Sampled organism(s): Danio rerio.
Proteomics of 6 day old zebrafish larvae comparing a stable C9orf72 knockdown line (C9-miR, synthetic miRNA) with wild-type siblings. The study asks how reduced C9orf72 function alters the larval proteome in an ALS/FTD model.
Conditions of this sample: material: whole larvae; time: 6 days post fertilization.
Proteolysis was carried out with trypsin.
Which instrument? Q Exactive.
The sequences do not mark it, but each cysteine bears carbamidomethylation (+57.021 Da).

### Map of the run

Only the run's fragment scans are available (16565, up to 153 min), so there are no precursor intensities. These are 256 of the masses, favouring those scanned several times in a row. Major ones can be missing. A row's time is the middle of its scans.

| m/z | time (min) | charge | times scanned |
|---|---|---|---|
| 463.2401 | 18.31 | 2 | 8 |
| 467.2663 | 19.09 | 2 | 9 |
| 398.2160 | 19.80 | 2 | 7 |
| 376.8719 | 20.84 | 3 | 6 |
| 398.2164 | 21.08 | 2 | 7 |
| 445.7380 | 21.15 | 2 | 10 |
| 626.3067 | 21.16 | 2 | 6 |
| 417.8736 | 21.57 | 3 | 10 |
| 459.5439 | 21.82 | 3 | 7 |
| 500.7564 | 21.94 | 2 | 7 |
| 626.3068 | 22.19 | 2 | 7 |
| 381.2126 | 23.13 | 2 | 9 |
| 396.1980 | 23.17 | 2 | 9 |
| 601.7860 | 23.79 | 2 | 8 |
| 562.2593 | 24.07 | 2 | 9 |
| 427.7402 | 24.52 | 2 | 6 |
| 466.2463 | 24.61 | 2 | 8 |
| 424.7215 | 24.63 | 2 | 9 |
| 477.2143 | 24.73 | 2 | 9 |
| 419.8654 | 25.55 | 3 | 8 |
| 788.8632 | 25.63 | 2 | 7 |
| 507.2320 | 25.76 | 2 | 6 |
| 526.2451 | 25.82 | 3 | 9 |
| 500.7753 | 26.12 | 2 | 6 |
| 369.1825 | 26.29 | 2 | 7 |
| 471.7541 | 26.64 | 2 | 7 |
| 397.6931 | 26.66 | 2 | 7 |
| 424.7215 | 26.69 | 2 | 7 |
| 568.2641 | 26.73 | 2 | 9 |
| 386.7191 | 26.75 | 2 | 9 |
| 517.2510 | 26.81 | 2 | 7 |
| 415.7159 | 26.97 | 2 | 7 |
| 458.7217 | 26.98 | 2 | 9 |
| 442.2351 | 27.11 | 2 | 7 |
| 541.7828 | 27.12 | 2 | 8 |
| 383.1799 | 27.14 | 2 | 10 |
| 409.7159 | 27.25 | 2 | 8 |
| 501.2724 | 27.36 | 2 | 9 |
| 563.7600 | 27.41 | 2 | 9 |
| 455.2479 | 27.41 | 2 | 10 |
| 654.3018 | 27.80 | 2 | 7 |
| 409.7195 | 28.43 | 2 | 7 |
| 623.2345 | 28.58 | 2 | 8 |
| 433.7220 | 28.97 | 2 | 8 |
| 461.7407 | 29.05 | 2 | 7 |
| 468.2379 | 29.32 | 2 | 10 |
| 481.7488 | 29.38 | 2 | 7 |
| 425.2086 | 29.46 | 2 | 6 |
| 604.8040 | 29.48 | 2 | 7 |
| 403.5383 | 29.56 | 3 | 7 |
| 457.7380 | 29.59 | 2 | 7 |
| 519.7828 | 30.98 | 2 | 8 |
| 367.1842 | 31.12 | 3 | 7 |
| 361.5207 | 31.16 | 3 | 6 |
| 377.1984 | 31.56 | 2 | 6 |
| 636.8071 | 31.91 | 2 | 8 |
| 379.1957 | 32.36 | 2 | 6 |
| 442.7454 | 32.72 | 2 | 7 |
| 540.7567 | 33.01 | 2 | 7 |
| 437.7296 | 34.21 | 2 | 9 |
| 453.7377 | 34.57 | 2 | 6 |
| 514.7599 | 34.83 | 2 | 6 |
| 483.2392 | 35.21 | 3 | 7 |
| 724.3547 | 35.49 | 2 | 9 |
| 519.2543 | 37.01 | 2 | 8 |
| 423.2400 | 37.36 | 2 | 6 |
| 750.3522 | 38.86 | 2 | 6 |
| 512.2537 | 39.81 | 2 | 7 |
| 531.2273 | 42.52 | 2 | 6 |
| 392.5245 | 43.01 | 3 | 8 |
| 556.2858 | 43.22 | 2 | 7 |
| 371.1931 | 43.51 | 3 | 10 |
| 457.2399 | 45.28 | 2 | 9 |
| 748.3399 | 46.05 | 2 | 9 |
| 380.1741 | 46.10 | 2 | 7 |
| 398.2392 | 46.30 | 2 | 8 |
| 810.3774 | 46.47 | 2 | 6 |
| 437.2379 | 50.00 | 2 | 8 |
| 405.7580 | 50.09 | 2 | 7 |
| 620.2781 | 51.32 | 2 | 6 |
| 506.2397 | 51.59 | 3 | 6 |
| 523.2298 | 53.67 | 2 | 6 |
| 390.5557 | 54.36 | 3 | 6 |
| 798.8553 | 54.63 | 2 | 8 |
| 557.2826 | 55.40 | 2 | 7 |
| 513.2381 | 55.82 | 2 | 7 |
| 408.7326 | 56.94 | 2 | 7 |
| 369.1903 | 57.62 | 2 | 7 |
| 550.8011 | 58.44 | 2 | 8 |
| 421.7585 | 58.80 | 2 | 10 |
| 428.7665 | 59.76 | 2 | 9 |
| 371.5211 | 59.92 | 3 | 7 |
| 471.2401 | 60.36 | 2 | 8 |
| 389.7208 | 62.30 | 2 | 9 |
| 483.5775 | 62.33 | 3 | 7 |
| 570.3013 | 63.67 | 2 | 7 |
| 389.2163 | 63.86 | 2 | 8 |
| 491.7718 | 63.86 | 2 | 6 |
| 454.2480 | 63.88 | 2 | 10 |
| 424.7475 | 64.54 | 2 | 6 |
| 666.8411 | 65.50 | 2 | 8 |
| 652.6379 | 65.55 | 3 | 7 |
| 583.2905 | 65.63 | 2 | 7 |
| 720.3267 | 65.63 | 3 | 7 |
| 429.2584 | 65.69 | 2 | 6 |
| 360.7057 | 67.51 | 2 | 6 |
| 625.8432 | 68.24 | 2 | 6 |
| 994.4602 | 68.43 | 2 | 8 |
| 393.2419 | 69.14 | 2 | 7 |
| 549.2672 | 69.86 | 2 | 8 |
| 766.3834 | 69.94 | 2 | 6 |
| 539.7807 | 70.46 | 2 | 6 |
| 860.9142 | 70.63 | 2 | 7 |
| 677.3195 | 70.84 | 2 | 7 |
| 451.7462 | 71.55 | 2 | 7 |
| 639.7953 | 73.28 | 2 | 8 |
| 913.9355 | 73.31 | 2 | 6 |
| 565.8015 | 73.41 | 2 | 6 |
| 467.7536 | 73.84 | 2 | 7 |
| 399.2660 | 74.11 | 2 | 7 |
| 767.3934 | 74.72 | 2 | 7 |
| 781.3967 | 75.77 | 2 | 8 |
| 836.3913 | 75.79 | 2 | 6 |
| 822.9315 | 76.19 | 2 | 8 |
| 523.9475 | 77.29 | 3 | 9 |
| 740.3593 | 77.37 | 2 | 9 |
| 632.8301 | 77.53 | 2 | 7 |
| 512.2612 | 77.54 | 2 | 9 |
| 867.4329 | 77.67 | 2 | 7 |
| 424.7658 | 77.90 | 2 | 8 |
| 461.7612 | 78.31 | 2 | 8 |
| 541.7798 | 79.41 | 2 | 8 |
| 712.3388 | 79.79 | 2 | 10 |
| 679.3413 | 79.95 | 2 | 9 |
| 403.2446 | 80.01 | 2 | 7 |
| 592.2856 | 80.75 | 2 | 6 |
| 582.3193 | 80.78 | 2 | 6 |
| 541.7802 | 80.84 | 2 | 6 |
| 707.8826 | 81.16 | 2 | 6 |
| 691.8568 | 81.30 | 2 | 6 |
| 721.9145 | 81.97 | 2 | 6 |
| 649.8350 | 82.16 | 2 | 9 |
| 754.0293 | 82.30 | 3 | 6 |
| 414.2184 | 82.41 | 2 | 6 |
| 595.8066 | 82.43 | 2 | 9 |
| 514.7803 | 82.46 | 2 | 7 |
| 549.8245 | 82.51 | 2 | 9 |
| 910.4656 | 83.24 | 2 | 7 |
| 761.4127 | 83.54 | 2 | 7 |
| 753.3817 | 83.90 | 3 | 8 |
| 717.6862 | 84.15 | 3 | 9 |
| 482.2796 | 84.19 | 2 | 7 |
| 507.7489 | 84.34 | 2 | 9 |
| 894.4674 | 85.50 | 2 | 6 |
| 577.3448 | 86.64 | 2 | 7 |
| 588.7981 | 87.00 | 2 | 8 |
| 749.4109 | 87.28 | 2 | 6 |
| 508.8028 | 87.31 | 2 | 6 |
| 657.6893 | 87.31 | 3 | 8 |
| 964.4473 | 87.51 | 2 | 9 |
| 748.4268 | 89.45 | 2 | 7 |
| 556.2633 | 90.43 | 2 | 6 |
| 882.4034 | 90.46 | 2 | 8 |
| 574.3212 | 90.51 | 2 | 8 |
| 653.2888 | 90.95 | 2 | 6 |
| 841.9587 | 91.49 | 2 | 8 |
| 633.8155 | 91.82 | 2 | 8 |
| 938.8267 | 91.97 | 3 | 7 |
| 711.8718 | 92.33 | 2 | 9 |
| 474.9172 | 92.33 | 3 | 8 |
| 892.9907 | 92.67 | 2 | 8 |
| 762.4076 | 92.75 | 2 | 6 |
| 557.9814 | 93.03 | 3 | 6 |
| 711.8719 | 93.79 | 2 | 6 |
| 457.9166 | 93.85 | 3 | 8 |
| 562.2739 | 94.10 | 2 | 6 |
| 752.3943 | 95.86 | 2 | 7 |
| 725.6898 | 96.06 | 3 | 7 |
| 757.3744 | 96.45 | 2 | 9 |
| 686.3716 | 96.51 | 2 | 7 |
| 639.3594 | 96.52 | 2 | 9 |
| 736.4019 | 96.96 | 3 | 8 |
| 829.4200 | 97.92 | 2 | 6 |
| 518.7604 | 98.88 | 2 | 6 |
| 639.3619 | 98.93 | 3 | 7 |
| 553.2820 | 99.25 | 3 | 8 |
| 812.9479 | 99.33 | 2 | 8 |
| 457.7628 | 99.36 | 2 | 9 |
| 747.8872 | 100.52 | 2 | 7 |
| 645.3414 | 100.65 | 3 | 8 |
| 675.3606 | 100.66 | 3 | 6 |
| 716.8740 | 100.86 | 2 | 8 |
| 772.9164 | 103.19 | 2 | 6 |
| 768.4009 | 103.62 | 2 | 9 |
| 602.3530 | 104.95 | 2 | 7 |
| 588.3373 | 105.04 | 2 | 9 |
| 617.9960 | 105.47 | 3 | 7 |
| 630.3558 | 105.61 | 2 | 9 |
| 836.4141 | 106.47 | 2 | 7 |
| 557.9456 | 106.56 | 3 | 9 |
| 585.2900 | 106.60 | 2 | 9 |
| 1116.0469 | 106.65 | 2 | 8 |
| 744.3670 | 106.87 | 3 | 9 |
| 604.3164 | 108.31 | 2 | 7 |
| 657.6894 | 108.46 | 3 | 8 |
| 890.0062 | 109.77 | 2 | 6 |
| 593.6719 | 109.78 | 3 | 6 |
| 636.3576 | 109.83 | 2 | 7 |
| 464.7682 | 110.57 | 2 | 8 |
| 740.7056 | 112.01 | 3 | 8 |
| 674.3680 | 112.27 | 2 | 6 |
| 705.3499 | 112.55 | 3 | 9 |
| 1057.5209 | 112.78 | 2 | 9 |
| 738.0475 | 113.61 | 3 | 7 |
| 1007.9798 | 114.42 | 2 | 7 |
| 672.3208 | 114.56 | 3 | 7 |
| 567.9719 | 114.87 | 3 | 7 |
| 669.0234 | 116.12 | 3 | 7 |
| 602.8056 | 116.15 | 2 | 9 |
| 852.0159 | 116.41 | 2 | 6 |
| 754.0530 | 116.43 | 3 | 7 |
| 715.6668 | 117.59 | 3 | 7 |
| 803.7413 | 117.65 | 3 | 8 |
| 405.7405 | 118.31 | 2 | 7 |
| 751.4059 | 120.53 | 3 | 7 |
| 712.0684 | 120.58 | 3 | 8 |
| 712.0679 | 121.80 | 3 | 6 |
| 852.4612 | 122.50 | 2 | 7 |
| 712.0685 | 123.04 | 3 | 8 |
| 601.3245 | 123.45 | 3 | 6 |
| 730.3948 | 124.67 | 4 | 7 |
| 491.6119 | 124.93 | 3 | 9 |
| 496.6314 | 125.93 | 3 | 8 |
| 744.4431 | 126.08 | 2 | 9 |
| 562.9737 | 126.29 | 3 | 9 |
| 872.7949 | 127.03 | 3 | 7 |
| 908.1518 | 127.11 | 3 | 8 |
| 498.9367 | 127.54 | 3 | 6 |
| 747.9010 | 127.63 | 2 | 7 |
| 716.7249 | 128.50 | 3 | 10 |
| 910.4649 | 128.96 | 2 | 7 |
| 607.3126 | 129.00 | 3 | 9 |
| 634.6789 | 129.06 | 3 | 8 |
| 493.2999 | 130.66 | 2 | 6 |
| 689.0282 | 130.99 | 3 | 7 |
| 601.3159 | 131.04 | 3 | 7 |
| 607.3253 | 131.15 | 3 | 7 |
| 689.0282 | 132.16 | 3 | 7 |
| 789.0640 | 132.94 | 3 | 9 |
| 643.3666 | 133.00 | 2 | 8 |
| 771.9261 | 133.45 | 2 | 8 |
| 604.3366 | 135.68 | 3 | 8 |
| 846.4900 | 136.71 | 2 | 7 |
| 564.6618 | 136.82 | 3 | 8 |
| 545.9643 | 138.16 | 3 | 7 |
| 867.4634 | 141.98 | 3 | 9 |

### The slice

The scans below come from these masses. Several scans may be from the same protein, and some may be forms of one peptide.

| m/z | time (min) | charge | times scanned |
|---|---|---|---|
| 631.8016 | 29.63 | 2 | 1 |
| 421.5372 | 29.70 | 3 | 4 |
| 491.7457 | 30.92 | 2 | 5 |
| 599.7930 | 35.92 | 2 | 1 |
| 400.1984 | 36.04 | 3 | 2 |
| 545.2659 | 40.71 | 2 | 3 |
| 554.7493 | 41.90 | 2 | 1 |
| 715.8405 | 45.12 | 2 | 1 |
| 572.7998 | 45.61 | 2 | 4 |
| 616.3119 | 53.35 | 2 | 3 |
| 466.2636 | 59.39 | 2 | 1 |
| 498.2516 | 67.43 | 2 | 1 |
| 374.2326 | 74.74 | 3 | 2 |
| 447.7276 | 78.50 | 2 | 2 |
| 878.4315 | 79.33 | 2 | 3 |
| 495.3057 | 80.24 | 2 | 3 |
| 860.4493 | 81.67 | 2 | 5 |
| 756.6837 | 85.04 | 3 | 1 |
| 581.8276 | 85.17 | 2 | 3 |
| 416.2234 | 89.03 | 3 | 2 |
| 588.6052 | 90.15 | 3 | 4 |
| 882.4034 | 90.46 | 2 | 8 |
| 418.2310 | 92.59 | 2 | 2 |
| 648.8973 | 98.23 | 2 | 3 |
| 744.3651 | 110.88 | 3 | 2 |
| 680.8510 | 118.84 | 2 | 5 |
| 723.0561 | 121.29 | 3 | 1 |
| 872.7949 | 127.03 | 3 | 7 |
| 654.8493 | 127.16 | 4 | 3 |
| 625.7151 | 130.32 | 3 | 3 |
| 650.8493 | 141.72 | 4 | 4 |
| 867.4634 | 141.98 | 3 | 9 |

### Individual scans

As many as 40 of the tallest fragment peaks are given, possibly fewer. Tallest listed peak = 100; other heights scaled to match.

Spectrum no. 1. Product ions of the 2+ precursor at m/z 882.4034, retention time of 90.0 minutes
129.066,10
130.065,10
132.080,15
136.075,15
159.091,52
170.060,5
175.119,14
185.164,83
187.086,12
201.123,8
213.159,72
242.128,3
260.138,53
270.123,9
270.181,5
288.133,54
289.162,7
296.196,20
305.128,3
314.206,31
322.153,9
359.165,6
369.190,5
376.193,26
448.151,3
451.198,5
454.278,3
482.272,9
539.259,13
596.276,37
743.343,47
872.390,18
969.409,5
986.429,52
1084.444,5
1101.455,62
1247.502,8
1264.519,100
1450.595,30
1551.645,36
Marked peaks: 175.119 = y1; 289.162 = y2; 376.193 = y3; 539.259 = y4; 596.276 = y5; 743.343 = y6; 872.390 = y7; 986.429 = y8; 1101.455 = y9; 1264.519 = y10; 1450.595 = y11; 1551.645 = y12; 213.159 = b2; 314.206 = b3; 359.165 = y3-NH3; 969.409 = y8-NH3; 1247.502 = y10-NH3; 296.196 = b3-H2O; 482.272 = b4-H2O; 185.164 = a2; 201.123 = int. VT; 260.138 = int. TW-CO; 270.123 = int. TW-H2O; 288.133 = int. TW; 451.198 = int. TWY; 136.075 = Y immonium; 159.091 = W immonium
Possible sequences: {"LVTWYDNEFGYSNR": "very strong, 99%"}

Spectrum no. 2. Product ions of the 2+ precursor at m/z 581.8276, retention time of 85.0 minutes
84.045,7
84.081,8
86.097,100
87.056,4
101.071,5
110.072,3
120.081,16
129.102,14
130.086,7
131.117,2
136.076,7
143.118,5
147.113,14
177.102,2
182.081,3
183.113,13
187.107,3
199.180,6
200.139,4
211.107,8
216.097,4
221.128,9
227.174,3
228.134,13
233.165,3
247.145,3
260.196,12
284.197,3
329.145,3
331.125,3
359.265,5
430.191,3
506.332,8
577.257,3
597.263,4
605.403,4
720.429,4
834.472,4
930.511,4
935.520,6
Marked peaks: 147.113 = y1; 260.196 = y2; 359.265 = y3; 506.332 = y4; 605.403 = y5; 720.429 = y6; 834.472 = y7; 935.520 = y8; 228.134 = b2; 129.102 = y1-H2O; 130.086 = y1-NH3; 211.107 = b2-NH3; 200.139 = a2; 216.097 = int. NT; 247.145 = int. VF; 329.145 = int. NDV; 331.125 = int. TND; 430.191 = int. TNDV; 84.081 = K-NH3 immonium; 86.097 = L/I immonium; 87.056 = N immonium; 120.081 = F immonium
Possible sequences: {"LNTNDVFVLK": "very strong, 99%"}

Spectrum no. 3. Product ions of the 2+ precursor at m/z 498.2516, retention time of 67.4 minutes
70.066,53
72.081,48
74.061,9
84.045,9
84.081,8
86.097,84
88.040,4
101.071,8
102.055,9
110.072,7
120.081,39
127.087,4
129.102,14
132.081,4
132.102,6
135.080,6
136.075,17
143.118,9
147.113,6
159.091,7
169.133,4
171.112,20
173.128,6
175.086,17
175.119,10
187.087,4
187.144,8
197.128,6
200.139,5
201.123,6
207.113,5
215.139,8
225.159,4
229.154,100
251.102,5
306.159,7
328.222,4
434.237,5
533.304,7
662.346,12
Marked peaks: 175.119 = y1; 434.237 = y4; 533.304 = y5; 662.346 = y6; 306.159 = a2; 72.081 = V immonium; 74.061 = T immonium; 84.045 = E-H2O immonium; 102.055 = E immonium; 120.081 = F immonium; 159.091 = W immonium
Possible sequences: {"FWEVSTAR": "strong, 85%"}

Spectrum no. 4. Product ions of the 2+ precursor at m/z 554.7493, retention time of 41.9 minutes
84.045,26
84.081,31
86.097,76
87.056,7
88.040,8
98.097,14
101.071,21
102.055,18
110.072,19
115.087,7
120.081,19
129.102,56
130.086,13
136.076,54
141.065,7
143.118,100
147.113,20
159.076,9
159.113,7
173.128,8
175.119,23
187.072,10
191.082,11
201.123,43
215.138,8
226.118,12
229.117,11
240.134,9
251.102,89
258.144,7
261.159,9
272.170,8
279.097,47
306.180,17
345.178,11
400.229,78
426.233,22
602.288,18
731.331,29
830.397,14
Marked peaks: 175.119 = y1; 400.229 = y4; 602.288 = y6; 731.331 = y7; 830.397 = y8; 279.097 = b2; 88.040 = a1; 251.102 = a2; 226.118 = int. PAG; 84.045 = E-H2O immonium; 102.055 = E immonium; 136.076 = Y immonium
Possible sequences: {"DYVESDPAGR": "very strong, 99%"}

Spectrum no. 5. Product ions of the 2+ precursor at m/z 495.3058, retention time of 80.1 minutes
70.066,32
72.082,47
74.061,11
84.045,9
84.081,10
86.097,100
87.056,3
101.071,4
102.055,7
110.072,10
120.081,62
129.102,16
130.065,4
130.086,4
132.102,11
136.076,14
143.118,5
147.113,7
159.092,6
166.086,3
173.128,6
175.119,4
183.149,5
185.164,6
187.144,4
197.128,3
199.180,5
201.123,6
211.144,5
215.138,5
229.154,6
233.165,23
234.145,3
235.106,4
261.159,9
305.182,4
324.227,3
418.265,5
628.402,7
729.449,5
Marked peaks: 147.113 = y1; 234.145 = y2; 305.182 = y3; 418.265 = y4; 628.402 = y6; 729.449 = y7; 261.159 = b2; 129.102 = y1-H2O; 130.086 = y1-NH3; 201.123 = y4-NH3++; 233.165 = a2; 183.149 = int. PI-CO; 187.144 = int. LT-CO; 197.128 = int. LT-H2O; 211.144 = int. PI; 215.138 = int. LT; 324.227 = int. PIL; 70.066 = P immonium; 74.061 = T immonium; 84.081 = K-NH3 immonium; 86.097 = L/I immonium; 120.081 = F immonium
Possible sequences: {"FLTPILASK": "very strong, 99%"}

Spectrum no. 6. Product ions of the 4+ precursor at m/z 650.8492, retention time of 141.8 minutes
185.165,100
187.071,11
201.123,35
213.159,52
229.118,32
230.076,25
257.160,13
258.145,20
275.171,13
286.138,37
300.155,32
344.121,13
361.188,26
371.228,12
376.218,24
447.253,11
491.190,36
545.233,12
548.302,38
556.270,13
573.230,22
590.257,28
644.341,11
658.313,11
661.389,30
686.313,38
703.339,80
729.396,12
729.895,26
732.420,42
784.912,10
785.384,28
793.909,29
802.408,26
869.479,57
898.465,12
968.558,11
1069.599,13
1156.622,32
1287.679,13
Marked peaks: 275.171 = y2; 376.218 = y3; 447.253 = y4; 548.302 = y5; 661.389 = y6; 732.420 = y7; 869.479 = y8; 968.558 = y9; 1069.599 = y10; 1156.622 = y11; 1287.679 = y12; 644.341 = y12++; 729.396 = y14++; 793.909 = y15++; 213.159 = b2; 556.270 = b5; 703.339 = b6; 802.408 = b7; 257.160 = y2-H2O; 258.145 = y2-NH3; 784.912 = y15-H2O++; 686.313 = b6-NH3; 785.384 = b7-NH3; 898.465 = b8-NH3; 185.165 = a2; 187.071 = int. EG; 201.123 = int. TV; 229.118 = int. VE; 230.076 = int. ND; 286.138 = int. VEG; 300.155 = int. EGL; 344.121 = int. NDN; 361.188 = int. NFV; 491.190 = int. NDNF
Possible sequences: {"VINDNFVIVEGLMSTVHAITATQK": "very strong, 99%"}

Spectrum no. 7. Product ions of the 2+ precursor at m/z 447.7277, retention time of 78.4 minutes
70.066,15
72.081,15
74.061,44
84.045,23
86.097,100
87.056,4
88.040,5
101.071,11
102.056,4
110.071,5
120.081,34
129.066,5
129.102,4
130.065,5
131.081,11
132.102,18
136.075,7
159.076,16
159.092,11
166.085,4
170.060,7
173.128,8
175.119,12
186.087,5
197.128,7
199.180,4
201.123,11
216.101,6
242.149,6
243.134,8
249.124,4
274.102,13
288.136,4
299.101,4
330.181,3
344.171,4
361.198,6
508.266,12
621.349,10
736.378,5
Marked peaks: 175.119 = y1; 361.198 = y2; 508.266 = y3; 621.349 = y4; 736.378 = y5; 159.076 = b2; 274.102 = b3; 344.171 = y2-NH3; 74.061 = a1; 131.081 = a2; 86.097 = L/I immonium; 88.040 = D immonium; 120.081 = F immonium; 159.092 = W immonium
Possible sequences: {"TGDLFWR": "very strong, 99%"}

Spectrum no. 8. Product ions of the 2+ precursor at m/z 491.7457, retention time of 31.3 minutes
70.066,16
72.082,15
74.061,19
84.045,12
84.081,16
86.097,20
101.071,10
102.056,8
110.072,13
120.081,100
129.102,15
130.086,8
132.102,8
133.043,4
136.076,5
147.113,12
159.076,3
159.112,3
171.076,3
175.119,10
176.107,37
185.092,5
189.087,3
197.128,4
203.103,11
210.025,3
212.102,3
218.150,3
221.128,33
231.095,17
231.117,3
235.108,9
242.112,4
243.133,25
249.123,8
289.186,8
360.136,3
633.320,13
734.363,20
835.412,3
Marked peaks: 147.113 = y1; 218.150 = y2; 289.186 = y3; 633.320 = y6; 734.363 = y7; 835.412 = y8; 249.123 = b2; 129.102 = y1-H2O; 130.086 = y1-NH3; 221.128 = a2; 171.076 = int. TS-H2O; 185.092 = int. TT-H2O; 189.087 = int. TS; 203.103 = int. TT; 74.061 = T immonium; 84.045 = E-H2O immonium; 84.081 = K-NH3 immonium; 101.071 = Q immonium; 102.056 = E immonium; 120.081 = F immonium
Possible sequences: {"FTTSEQAAK": "very strong, 99%"}

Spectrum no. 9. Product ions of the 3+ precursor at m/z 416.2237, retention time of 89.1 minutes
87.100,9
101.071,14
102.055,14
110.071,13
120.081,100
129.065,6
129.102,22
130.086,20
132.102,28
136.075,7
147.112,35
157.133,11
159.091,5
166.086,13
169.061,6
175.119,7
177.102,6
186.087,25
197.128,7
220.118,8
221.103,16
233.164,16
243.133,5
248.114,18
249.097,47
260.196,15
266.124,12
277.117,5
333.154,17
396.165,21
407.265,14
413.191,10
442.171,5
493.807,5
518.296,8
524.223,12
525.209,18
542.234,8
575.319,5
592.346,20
Marked peaks: 147.112 = y1; 260.196 = y2; 407.265 = y3; 592.346 = y5; 266.124 = b2; 413.191 = b3; 542.234 = b4; 129.102 = y1-H2O; 130.086 = y1-NH3; 518.296 = y4-NH3; 575.319 = y5-NH3; 248.114 = b2-H2O; 249.097 = b2-NH3; 396.165 = b3-NH3; 524.223 = b4-H2O; 525.209 = b4-NH3; 101.071 = a1; 186.087 = int. GQ; 243.133 = int. EL; 277.117 = int. FE; 333.154 = int. GQF; 102.055 = E immonium; 110.071 = H immonium; 120.081 = F immonium
Possible sequences: {"QHFELGQFLK": "very strong, 99%"}

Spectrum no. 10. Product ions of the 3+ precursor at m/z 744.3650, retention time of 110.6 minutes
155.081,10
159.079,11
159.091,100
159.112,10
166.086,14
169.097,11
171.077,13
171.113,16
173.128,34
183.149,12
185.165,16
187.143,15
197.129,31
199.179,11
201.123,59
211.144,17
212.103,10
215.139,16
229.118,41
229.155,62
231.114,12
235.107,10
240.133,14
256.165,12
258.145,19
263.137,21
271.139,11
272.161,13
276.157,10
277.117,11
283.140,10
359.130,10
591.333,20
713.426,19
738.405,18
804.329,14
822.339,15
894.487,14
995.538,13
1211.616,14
Marked peaks: 276.157 = y2; 591.333 = y5; 738.405 = y6; 894.487 = y8; 995.538 = y9; 1211.616 = y11; 359.130 = b3; 822.339 = b8; 258.145 = y2-H2O; 804.329 = b8-H2O; 159.091 = W immonium
Possible sequences: {"WGDAGATYVVESTGVFTTIEK": "strong, 90%"}

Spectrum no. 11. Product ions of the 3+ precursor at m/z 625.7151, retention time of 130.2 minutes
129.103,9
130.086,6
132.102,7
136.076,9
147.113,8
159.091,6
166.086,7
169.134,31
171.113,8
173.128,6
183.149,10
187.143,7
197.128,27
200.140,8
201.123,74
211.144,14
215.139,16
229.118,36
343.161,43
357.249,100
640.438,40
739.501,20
Marked peaks: 147.113 = y1; 357.249 = y3; 640.438 = y6; 739.501 = y7; 229.118 = b2; 343.161 = b3; 129.103 = y1-H2O; 130.086 = y1-NH3; 201.123 = a2; 169.134 = int. PV-CO; 171.113 = int. GL; 183.149 = int. LP-CO; 197.128 = int. PV; 211.144 = int. LP
Possible sequences: {"DLNLPVVGSQIVGLIPLK": "strong, 90%"}

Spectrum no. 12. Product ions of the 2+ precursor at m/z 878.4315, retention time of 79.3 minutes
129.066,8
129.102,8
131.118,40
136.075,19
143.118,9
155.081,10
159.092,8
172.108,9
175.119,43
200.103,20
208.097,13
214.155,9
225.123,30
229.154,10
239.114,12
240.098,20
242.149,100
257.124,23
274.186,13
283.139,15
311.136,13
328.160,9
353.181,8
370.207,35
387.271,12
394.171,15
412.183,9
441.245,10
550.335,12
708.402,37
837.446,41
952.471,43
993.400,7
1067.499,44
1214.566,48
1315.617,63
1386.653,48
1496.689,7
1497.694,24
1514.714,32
Marked peaks: 175.119 = y1; 274.186 = y2; 387.271 = y3; 550.335 = y4; 708.402 = y6; 837.446 = y7; 952.471 = y8; 1067.499 = y9; 1214.566 = y10; 1315.617 = y11; 1386.653 = y12; 1514.714 = y13; 242.149 = b2; 370.207 = b3; 441.245 = b4; 1496.689 = y13-H2O; 1497.694 = y13-NH3; 225.123 = b2-NH3; 353.181 = b3-NH3; 214.155 = a2; 172.108 = int. QA-CO; 200.103 = int. QA; 257.124 = int. QQ; 328.160 = int. QQA; 136.075 = Y immonium
Possible sequences: {"IQQATFDDEGTYLVR": "very strong, 99%"}

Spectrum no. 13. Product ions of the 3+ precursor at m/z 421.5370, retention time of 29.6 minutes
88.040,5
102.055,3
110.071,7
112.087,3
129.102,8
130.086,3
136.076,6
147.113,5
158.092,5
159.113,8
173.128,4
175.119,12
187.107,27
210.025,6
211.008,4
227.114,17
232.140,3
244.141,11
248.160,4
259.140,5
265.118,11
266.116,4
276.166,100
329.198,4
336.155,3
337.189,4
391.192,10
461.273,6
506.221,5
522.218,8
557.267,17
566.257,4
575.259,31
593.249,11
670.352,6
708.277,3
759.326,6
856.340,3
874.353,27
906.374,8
Marked peaks: 175.119 = y1; 276.166 = y2; 391.192 = y3; 506.221 = y4; 593.249 = y5; 708.277 = y6; 906.374 = y8; 575.259 = y10++; 670.352 = b6; 158.092 = y1-NH3; 259.140 = y2-NH3; 566.257 = y10-H2O++; 173.128 = a2; 244.141 = int. SR; 88.040 = D immonium; 112.087 = R-NH3 immonium
Possible sequences: {"ISRPTDSDDTR": "very strong, 99%"}

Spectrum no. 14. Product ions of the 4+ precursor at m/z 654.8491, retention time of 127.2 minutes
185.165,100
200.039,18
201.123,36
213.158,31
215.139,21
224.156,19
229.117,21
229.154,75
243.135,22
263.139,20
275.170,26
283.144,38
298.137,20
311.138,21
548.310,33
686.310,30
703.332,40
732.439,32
Compared with scan 6, this peptide measures about 16.00 Da heavier. Shared peaks include that scan's b2, b6, y2 and y5.
Marked peaks: 275.170 = y2; 548.310 = y5; 732.439 = y7; 213.158 = b2; 703.332 = b6; 686.310 = b6-NH3; 185.165 = a2; 201.123 = int. TV; 215.139 = int. IT; 229.117 = int. VE
Possible sequences: {"VINDNFVIVEGLM[+15.9949]STVHAITATQK": "weak, 60%"}

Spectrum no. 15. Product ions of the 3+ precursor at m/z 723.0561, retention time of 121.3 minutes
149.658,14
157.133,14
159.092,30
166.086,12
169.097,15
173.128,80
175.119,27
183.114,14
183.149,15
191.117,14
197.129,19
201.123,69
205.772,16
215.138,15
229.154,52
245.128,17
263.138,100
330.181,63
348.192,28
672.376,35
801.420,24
Marked peaks: 175.119 = y1; 672.376 = y7; 801.420 = y8; 201.123 = b2; 183.114 = b2-H2O; 173.128 = a2; 330.181 = int. TFV-H2O; 348.192 = int. TFV
Possible sequences: {"TVYTFVGSPTTVIEGALNAAR": "weak, 60%"}

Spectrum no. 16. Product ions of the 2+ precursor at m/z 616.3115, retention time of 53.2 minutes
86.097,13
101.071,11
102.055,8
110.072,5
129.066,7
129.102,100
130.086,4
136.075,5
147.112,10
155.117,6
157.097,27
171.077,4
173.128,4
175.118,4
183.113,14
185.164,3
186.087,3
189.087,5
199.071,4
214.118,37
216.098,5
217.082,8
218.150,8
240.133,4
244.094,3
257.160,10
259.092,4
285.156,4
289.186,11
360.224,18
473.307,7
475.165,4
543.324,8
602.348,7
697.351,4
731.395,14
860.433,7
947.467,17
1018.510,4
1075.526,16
Marked peaks: 147.112 = y1; 218.150 = y2; 289.186 = y3; 360.224 = y4; 473.307 = y5; 602.348 = y6; 731.395 = y7; 860.433 = y8; 947.467 = y9; 1018.510 = y10; 1075.526 = y11; 157.097 = b2; 214.118 = b3; 285.156 = b4; 130.086 = y1-NH3; 129.102 = a2; 257.160 = a4; 101.071 = int. GA-CO; 129.066 = int. GA; 189.087 = int. SE-CO; 199.071 = int. SE-H2O; 216.098 = int. GAS; 217.082 = int. SE; 259.092 = int. EE; 475.165 = int. SEEE; 86.097 = L/I immonium; 102.055 = E immonium
Possible sequences: {"GVGASEEEIAAAK": "very strong, 99%"}

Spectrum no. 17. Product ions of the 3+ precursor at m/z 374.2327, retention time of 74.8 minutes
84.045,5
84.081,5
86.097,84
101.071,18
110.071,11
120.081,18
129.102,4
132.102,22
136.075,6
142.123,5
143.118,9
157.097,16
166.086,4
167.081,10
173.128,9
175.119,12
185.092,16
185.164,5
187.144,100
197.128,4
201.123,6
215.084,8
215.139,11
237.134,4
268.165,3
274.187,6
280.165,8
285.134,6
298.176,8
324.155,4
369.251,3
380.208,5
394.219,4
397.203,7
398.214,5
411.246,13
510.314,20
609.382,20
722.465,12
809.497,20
Marked peaks: 175.119 = y1; 274.187 = y2; 411.246 = y3; 510.314 = y4; 609.382 = y5; 722.465 = y6; 809.497 = y7; 215.139 = b2; 394.219 = y3-NH3; 197.128 = b2-H2O; 187.144 = a2; 157.097 = int. PS-CO; 167.081 = int. PS-H2O; 173.128 = int. SL-CO; 185.092 = int. PS; 201.123 = int. SL; 237.134 = int. VH; 280.165 = int. LPS-H2O; 298.176 = int. LPS; 86.097 = L/I immonium; 110.071 = H immonium
Possible sequences: {"TLPSLVVHVR": "very strong, 99%"}

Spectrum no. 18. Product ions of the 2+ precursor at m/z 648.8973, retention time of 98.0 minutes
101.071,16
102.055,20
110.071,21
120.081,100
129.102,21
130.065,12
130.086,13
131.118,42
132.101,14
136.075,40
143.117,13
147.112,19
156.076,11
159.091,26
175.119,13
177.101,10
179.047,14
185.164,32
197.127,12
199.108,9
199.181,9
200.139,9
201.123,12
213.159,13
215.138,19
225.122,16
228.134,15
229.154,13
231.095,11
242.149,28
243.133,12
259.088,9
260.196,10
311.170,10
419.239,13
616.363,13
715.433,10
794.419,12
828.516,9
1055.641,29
Marked peaks: 147.112 = y1; 260.196 = y2; 616.363 = y5; 715.433 = y6; 828.516 = y7; 1055.641 = y10; 242.149 = b2; 129.102 = y1-H2O; 130.086 = y1-NH3; 225.122 = b2-NH3; 228.134 = int. GGL; 101.071 = Q immonium
Possible sequences: {"LQGGLLVDQIIK": "very strong, 99%"}

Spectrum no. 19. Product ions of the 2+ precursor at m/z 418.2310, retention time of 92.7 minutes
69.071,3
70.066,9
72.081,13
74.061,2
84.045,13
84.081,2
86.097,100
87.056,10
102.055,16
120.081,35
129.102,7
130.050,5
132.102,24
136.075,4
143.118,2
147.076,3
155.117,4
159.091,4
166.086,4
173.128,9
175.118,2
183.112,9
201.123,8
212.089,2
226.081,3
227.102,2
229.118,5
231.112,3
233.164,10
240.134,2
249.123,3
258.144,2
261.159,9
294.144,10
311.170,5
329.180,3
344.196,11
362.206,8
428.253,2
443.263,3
Marked peaks: no assignments
Possible sequences: not identified

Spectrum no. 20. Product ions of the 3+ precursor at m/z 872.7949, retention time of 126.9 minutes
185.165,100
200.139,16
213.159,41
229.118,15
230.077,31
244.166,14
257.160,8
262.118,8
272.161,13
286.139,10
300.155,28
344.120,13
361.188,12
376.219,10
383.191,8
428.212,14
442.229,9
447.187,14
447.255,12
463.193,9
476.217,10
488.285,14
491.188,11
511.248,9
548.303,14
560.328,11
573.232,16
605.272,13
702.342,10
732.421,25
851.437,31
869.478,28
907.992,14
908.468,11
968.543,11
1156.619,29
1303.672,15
Against scan 6, this peptide measures about 16.00 Da heavier. The peaks in common include that scan's b2, y3, y4, y5, y7, y8, y9 and y11. Moved by the same mass: scan 6's y12 to 1303.672.
Marked peaks: 376.219 = y3; 447.255 = y4; 548.303 = y5; 732.421 = y7; 869.478 = y8; 968.543 = y9; 1156.619 = y11; 1303.672 = y12; 851.437 = y16++; 907.992 = y17++; 213.159 = b2; 442.229 = b4; 257.160 = y2-H2O; 185.165 = a2; 229.118 = int. VE; 230.077 = int. ND; 262.118 = int. NF; 286.139 = int. VEG; 300.155 = int. EGL; 344.120 = int. NDN; 361.188 = int. NFV; 447.187 = int. EGLM[+15.9949]; 476.217 = int. DNFV; 491.188 = int. NDNF
Possible sequences: {"VINDNFVIVEGLM[+15.9949]STVHAITATQK": "very strong, 99%"}

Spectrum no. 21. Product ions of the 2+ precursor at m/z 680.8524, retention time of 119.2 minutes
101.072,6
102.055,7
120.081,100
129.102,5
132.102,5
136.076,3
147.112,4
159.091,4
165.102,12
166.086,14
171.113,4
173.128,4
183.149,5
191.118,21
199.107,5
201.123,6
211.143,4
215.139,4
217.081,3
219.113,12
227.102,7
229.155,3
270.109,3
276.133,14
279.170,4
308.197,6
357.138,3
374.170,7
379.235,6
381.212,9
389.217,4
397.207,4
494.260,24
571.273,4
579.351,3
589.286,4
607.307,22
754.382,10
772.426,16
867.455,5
Marked peaks: 147.112 = y1; 381.212 = y3; 607.307 = y5; 867.455 = y7; 219.113 = b2; 754.382 = b6; 129.102 = y1-H2O; 191.118 = a2; 199.107 = int. PE-CO; 227.102 = int. PE; 276.133 = int. FQ; 374.170 = int. FPE; 389.217 = int. FQL; 101.072 = Q immonium; 102.055 = E immonium; 120.081 = F immonium
Possible sequences: {"AFFQLFPEFSK": "very strong, 99%"}

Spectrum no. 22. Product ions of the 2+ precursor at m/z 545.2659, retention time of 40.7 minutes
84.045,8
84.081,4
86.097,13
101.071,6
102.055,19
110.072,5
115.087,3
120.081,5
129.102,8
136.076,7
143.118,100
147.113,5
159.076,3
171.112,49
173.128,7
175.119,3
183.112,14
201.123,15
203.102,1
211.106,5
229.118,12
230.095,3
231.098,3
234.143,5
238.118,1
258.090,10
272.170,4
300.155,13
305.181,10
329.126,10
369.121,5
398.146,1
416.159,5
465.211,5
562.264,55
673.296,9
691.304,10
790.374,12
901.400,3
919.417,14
Marked peaks: 147.113 = y1; 234.143 = y2; 305.181 = y3; 465.211 = y4; 562.264 = y5; 691.304 = y6; 790.374 = y7; 919.417 = y8; 171.112 = b2; 300.155 = b3; 129.102 = y1-H2O; 673.296 = y6-H2O; 901.400 = y8-H2O; 143.118 = a2; 159.076 = int. AS; 201.123 = int. VE-CO; 211.106 = int. VE-H2O; 229.118 = int. VE; 230.095 = int. PC-CO; 258.090 = int. PC; 329.126 = int. PCA; 416.159 = int. PCAS; 84.045 = E-H2O immonium; 84.081 = K-NH3 immonium; 102.055 = E immonium
Possible sequences: {"AVEVEPCASK": "very strong, 99%"}

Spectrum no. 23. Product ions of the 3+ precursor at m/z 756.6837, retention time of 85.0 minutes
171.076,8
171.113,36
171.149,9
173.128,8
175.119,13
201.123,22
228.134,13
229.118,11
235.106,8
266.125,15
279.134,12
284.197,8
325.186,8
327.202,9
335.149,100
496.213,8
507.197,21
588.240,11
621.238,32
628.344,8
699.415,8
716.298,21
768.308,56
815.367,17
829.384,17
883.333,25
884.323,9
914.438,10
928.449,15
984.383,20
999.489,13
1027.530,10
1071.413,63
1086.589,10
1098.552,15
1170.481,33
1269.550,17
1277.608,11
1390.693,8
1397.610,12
Marked peaks: 175.119 = y1; 335.149 = y2; 507.197 = y4; 621.238 = y5; 768.308 = y6; 883.333 = y7; 984.383 = y8; 1071.413 = y9; 1170.481 = y10; 1269.550 = y11; 1397.610 = y12; 171.113 = b2; 284.197 = b3; 999.489 = b9; 1098.552 = b10; 228.134 = int. QV; 266.125 = int. HQ; 327.202 = int. QVV; 496.213 = int. TEHQ
Possible sequences: {"GILGYTEHQVVSTDFNGDCR": "very strong, 99%"}

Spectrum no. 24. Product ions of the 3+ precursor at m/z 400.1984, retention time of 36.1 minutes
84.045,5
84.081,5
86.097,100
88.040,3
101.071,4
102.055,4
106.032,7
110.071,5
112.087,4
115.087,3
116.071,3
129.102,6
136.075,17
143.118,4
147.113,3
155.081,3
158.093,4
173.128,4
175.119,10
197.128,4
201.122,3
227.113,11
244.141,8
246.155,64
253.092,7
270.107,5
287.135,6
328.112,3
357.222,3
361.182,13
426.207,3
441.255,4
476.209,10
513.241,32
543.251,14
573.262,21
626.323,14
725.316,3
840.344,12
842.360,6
Marked peaks: 175.119 = y1; 246.155 = y2; 361.182 = y3; 476.209 = y4; 573.262 = y5; 287.135 = y5++; 842.360 = y8; 543.251 = y10++; 201.122 = b2; 357.222 = b3; 626.323 = b6; 158.093 = y1-NH3; 173.128 = a2; 155.081 = int. PG; 244.141 = int. SR; 270.107 = int. PGD; 328.112 = int. DPD; 426.207 = int. RPGD; 86.097 = L/I immonium; 88.040 = D immonium; 112.087 = R-NH3 immonium
Possible sequences: {"ISRPGDPDDAR": "very strong, 99%"}

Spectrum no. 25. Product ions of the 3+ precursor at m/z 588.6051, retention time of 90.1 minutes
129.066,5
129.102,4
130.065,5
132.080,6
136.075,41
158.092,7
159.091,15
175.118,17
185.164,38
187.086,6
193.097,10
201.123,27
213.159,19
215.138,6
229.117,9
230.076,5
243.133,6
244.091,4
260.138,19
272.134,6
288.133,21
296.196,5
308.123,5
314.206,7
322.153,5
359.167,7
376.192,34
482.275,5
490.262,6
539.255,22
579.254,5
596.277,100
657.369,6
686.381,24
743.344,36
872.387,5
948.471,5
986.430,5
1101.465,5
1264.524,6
Same neutral mass as scan 1, at another charge and at about the same time. Shared peaks include scan 1's y3, y4, y5, y6, y7, y8, y9 and y10.
Marked peaks: 175.118 = y1; 376.192 = y3; 539.255 = y4; 596.277 = y5; 743.344 = y6; 872.387 = y7; 986.430 = y8; 1101.465 = y9; 1264.524 = y10; 213.159 = b2; 314.206 = b3; 158.092 = y1-NH3; 272.134 = y2-NH3; 359.167 = y3-NH3; 579.254 = y5-NH3; 296.196 = b3-H2O; 482.275 = b4-H2O; 185.164 = a2; 201.123 = int. VT; 230.076 = int. DN; 244.091 = int. NE; 260.138 = int. TW-CO; 288.133 = int. TW; 308.123 = int. GYS; 136.075 = Y immonium; 159.091 = W immonium
Possible sequences: {"LVTWYDNEFGYSNR": "very strong, 99%"}

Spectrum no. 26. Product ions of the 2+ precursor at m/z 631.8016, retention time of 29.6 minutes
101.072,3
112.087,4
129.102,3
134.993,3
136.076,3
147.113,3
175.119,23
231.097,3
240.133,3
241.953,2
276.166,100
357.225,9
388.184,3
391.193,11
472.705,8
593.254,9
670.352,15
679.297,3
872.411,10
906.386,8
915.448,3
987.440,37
Same neutral mass as scan 13, at another charge and at about the same time. The peaks in common include scan 13's b6, y1, y2, y3, y5 and y8.
Marked peaks: 175.119 = y1; 276.166 = y2; 391.193 = y3; 593.254 = y5; 906.386 = y8; 357.225 = b3; 670.352 = b6; 872.411 = b8; 987.440 = b9; 112.087 = R-NH3 immonium
Possible sequences: {"ISRPTDSDDTR": "very strong, 99%"}

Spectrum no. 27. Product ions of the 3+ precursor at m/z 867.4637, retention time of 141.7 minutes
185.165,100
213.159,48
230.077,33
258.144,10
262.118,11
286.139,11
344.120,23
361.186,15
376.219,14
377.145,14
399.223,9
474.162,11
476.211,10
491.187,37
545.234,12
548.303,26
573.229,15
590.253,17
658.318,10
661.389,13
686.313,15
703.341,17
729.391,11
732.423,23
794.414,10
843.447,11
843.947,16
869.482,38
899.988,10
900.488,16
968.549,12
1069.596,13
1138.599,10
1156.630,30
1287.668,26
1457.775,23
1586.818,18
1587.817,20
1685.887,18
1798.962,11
Same neutral mass as scan 6, at another charge and at about the same time. Shared peaks include scan 6's y6, y7, y8, y9, y10, y11, y12 and y14++.
Marked peaks: 376.219 = y3; 548.303 = y5; 661.389 = y6; 732.423 = y7; 869.482 = y8; 968.549 = y9; 1069.596 = y10; 1156.630 = y11; 1287.668 = y12; 1457.775 = y14; 729.391 = y14++; 1586.818 = y15; 1685.887 = y16; 843.447 = y16++; 1798.962 = y17; 899.988 = y17++; 213.159 = b2; 703.341 = b6; 258.144 = y2-NH3; 686.313 = b6-NH3; 185.165 = a2; 230.077 = int. ND; 262.118 = int. NF; 286.139 = int. VEG; 344.120 = int. NDN; 361.186 = int. NFV; 377.145 = int. DNF; 399.223 = int. IVEG; 476.211 = int. DNFV; 491.187 = int. NDNF; 843.947 = y16++ 13C; 900.488 = y17++ 13C; 1587.817 = y15 13C
Possible sequences: {"VINDNFVIVEGLMSTVHAITATQK": "very strong, 99%"}

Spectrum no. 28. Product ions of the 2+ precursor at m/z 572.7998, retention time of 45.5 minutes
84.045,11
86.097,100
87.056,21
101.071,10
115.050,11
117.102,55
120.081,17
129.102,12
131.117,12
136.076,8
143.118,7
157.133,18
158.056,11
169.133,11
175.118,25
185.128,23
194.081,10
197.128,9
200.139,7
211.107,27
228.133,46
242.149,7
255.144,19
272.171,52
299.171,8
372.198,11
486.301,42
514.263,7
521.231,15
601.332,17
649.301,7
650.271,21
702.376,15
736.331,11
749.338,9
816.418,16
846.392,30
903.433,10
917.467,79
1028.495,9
Marked peaks: 175.118 = y1; 272.171 = y2; 486.301 = y4; 601.332 = y5; 702.376 = y6; 816.418 = y7; 917.467 = y8; 228.133 = b2; 255.144 = y2-NH3; 1028.495 = y9-NH3; 514.263 = y9-H2O++; 211.107 = b2-NH3; 200.139 = a2; 84.045 = Q-NH3 immonium; 86.097 = L/I immonium; 87.056 = N immonium; 101.071 = Q immonium
Possible sequences: {"VQTNTDTIPR": "very strong, 99%"}

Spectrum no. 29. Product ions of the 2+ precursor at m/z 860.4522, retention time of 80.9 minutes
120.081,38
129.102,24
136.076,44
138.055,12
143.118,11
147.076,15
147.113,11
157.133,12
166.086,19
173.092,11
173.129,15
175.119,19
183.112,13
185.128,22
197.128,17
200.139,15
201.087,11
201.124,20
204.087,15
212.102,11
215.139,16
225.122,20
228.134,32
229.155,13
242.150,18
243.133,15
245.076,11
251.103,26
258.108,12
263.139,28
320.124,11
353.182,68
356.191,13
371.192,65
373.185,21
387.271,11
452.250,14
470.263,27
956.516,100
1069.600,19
Marked peaks: 175.119 = y1; 387.271 = y3; 956.516 = y8; 1069.600 = y9; 185.128 = b2; 157.133 = a2; 136.076 = Y immonium
Possible sequences: {"IAESSYLPTQQDVLR": "strong, 90%"}

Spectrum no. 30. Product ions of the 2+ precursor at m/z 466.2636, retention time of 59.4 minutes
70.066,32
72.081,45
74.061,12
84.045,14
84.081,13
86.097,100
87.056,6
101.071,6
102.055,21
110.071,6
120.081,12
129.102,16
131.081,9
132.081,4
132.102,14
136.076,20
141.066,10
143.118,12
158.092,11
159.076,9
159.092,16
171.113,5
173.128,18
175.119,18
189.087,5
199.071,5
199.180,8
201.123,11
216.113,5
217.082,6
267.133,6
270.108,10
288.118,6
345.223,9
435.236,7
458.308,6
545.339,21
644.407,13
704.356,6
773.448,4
Marked peaks: 175.119 = y1; 345.223 = y3; 458.308 = y4; 545.339 = y5; 644.407 = y6; 773.448 = y7; 159.076 = b2; 288.118 = b3; 158.092 = y1-NH3; 141.066 = b2-H2O; 270.108 = b3-H2O; 131.081 = a2; 143.118 = int. IG-CO; 171.113 = int. IG; 173.128 = int. SI-CO; 189.087 = int. SE-CO; 199.071 = int. SE-H2O; 201.123 = int. SI; 217.082 = int. SE; 72.081 = V immonium; 84.045 = E-H2O immonium; 86.097 = L/I immonium; 102.055 = E immonium
Possible sequences: {"ASEVSIGIR": "very strong, 99%"}

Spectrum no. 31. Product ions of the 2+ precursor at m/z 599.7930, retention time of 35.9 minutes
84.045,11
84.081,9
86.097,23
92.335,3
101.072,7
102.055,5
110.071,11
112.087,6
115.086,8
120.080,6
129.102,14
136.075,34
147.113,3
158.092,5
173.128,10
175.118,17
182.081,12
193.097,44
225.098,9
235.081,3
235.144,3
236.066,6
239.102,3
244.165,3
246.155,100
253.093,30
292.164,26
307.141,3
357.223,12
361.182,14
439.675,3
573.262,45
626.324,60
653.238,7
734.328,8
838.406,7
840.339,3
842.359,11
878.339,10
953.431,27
The same neutral mass as scan 24, in a different charge state and at about the same time. The peaks in common include scan 24's b3, b6, y1, y2, y3, y5 and y8.
Marked peaks: 175.118 = y1; 246.155 = y2; 361.182 = y3; 573.262 = y5; 842.359 = y8; 357.223 = b3; 626.324 = b6; 838.406 = b8; 953.431 = b9; 158.092 = y1-NH3; 173.128 = a2; 86.097 = L/I immonium; 112.087 = R-NH3 immonium
Possible sequences: {"ISRPGDPDDAR": "very strong, 99%"}

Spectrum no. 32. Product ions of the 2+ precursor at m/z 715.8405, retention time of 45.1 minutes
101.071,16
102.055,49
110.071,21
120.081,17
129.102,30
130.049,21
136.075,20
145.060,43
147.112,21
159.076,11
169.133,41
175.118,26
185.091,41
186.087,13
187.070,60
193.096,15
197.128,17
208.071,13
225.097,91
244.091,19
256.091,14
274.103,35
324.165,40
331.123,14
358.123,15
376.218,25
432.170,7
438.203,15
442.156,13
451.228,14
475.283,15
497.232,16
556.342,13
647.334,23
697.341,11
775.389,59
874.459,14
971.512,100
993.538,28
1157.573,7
Marked peaks: 147.112 = y1; 376.218 = y3; 475.283 = y4; 647.334 = y6; 775.389 = y8; 874.459 = y9; 971.512 = y10; 1157.573 = y12; 145.060 = b2; 274.103 = b3; 331.123 = b4; 129.102 = y1-H2O; 256.091 = b3-H2O; 442.156 = b5-H2O; 186.087 = int. GAG; 244.091 = int. GEG; 497.232 = int. PVGAGD; 101.071 = Q immonium; 102.055 = E immonium
Possible sequences: {"SGEGEPVGAGDVTQK": "very strong, 99%"}

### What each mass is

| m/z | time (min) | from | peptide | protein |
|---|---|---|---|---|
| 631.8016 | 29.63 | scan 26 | ISRPTDSDDTR | hnrnpl |
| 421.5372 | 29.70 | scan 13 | ISRPTDSDDTR | hnrnpl |
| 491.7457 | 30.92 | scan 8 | FTTSEQAAK | hnrnpl |
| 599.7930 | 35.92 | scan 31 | ISRPGDPDDAR | a variant or close relative of hnrnpl |
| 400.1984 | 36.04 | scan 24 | ISRPGDPDDAR | a variant or close relative of hnrnpl |
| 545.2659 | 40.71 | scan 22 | AVEVEPCASK | scinla |
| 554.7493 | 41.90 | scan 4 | DYVESDPAGR | a variant or close relative of scinla |
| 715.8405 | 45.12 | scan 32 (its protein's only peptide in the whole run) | SGEGEPVGAGDVTQK | ssbp1 (rests on one peptide) |
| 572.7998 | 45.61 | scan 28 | VQTNTDTIPR | wu:fc41f10 |
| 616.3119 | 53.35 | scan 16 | GVGASEEEIAAAK | scinla |
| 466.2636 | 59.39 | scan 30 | ASEVSIGIR | scinla |
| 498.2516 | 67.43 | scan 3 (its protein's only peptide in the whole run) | FWEVSTAR | bop1 (rests on one peptide) |
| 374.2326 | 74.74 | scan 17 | TLPSLVVHVR | hnrnpl |
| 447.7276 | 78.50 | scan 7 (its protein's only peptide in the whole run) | TGDLFWR | emc1 (rests on one peptide) |
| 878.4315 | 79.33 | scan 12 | IQQATFDDEGTYLVR | wu:fc41f10 |
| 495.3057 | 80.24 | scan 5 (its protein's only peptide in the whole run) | FLTPILASK | rhag (rests on one peptide) |
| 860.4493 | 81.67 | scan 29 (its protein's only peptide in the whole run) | IAESSYLPTQQDVLR | gna11b (rests on one peptide) |
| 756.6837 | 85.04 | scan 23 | GILGYTEHQVVSTDFNGDCR | gapdh |
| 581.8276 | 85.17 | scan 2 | LNTNDVFVLK | scinla |
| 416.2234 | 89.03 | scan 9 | QHFELGQFLK | acp2 |
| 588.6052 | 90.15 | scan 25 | LVTWYDNEFGYSNR | gapdh |
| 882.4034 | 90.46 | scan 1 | LVTWYDNEFGYSNR | gapdh |
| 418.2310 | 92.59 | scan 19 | unknown | - |
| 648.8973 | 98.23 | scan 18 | LQGGLLVDQIIK | acp2 |
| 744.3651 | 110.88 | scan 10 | WGDAGATYVVESTGVFTTIEK | gapdh |
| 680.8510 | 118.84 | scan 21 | AFFQLFPEFSK | ctsa |
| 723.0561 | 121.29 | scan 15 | TVYTFVGSPTTVIEGALNAAR (uncertain) | ftcd, if the peptide is right |
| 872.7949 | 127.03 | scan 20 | VINDNFVIVEGLM[+15.9949]STVHAITATQK | gapdh |
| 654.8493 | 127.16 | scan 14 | VINDNFVIVEGLM[+15.9949]STVHAITATQK (uncertain) | gapdh, if the peptide is right |
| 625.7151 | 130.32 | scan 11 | DLNLPVVGSQIVGLIPLK | ftcd |
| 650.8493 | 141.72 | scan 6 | VINDNFVIVEGLMSTVHAITATQK | gapdh |
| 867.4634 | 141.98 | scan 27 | VINDNFVIVEGLMSTVHAITATQK | gapdh |

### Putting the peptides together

- Scans 1, 6, 10, 20, 23, 25 and 27: 4 peptides of Glyceraldehyde-3-phosphate dehydrogenase (gapdh, Q5XJ10). These scans cover residues 85-105, 161-184, 270-289 and 308-321 of its 333 residues. Scan 14 may belong here too.
- Scans 2, 4, 16, 22 and 30: 5 peptides of Macrophage-capping protein (scinla, A0JMJ1) or of its close relatives.
- Scans 8, 13, 17, 24, 26 and 31: 4 peptides of Heterogeneous nuclear ribonucleoprotein L (hnrnpl, Q7ZW09) or of its close relatives.
- Scans 9 and 18: 2 peptides of Lysosomal acid phosphatase (acp2, Q5CZP5). These scans cover residues 65-74 and 245-256 of its 414 residues.
- Scans 12 and 28: 2 peptides of Wu:fc21g02 isoform X1 (wu:fc41f10, A0A8M2B733). These scans cover residues 97-111 and 125-134 of its 462 residues.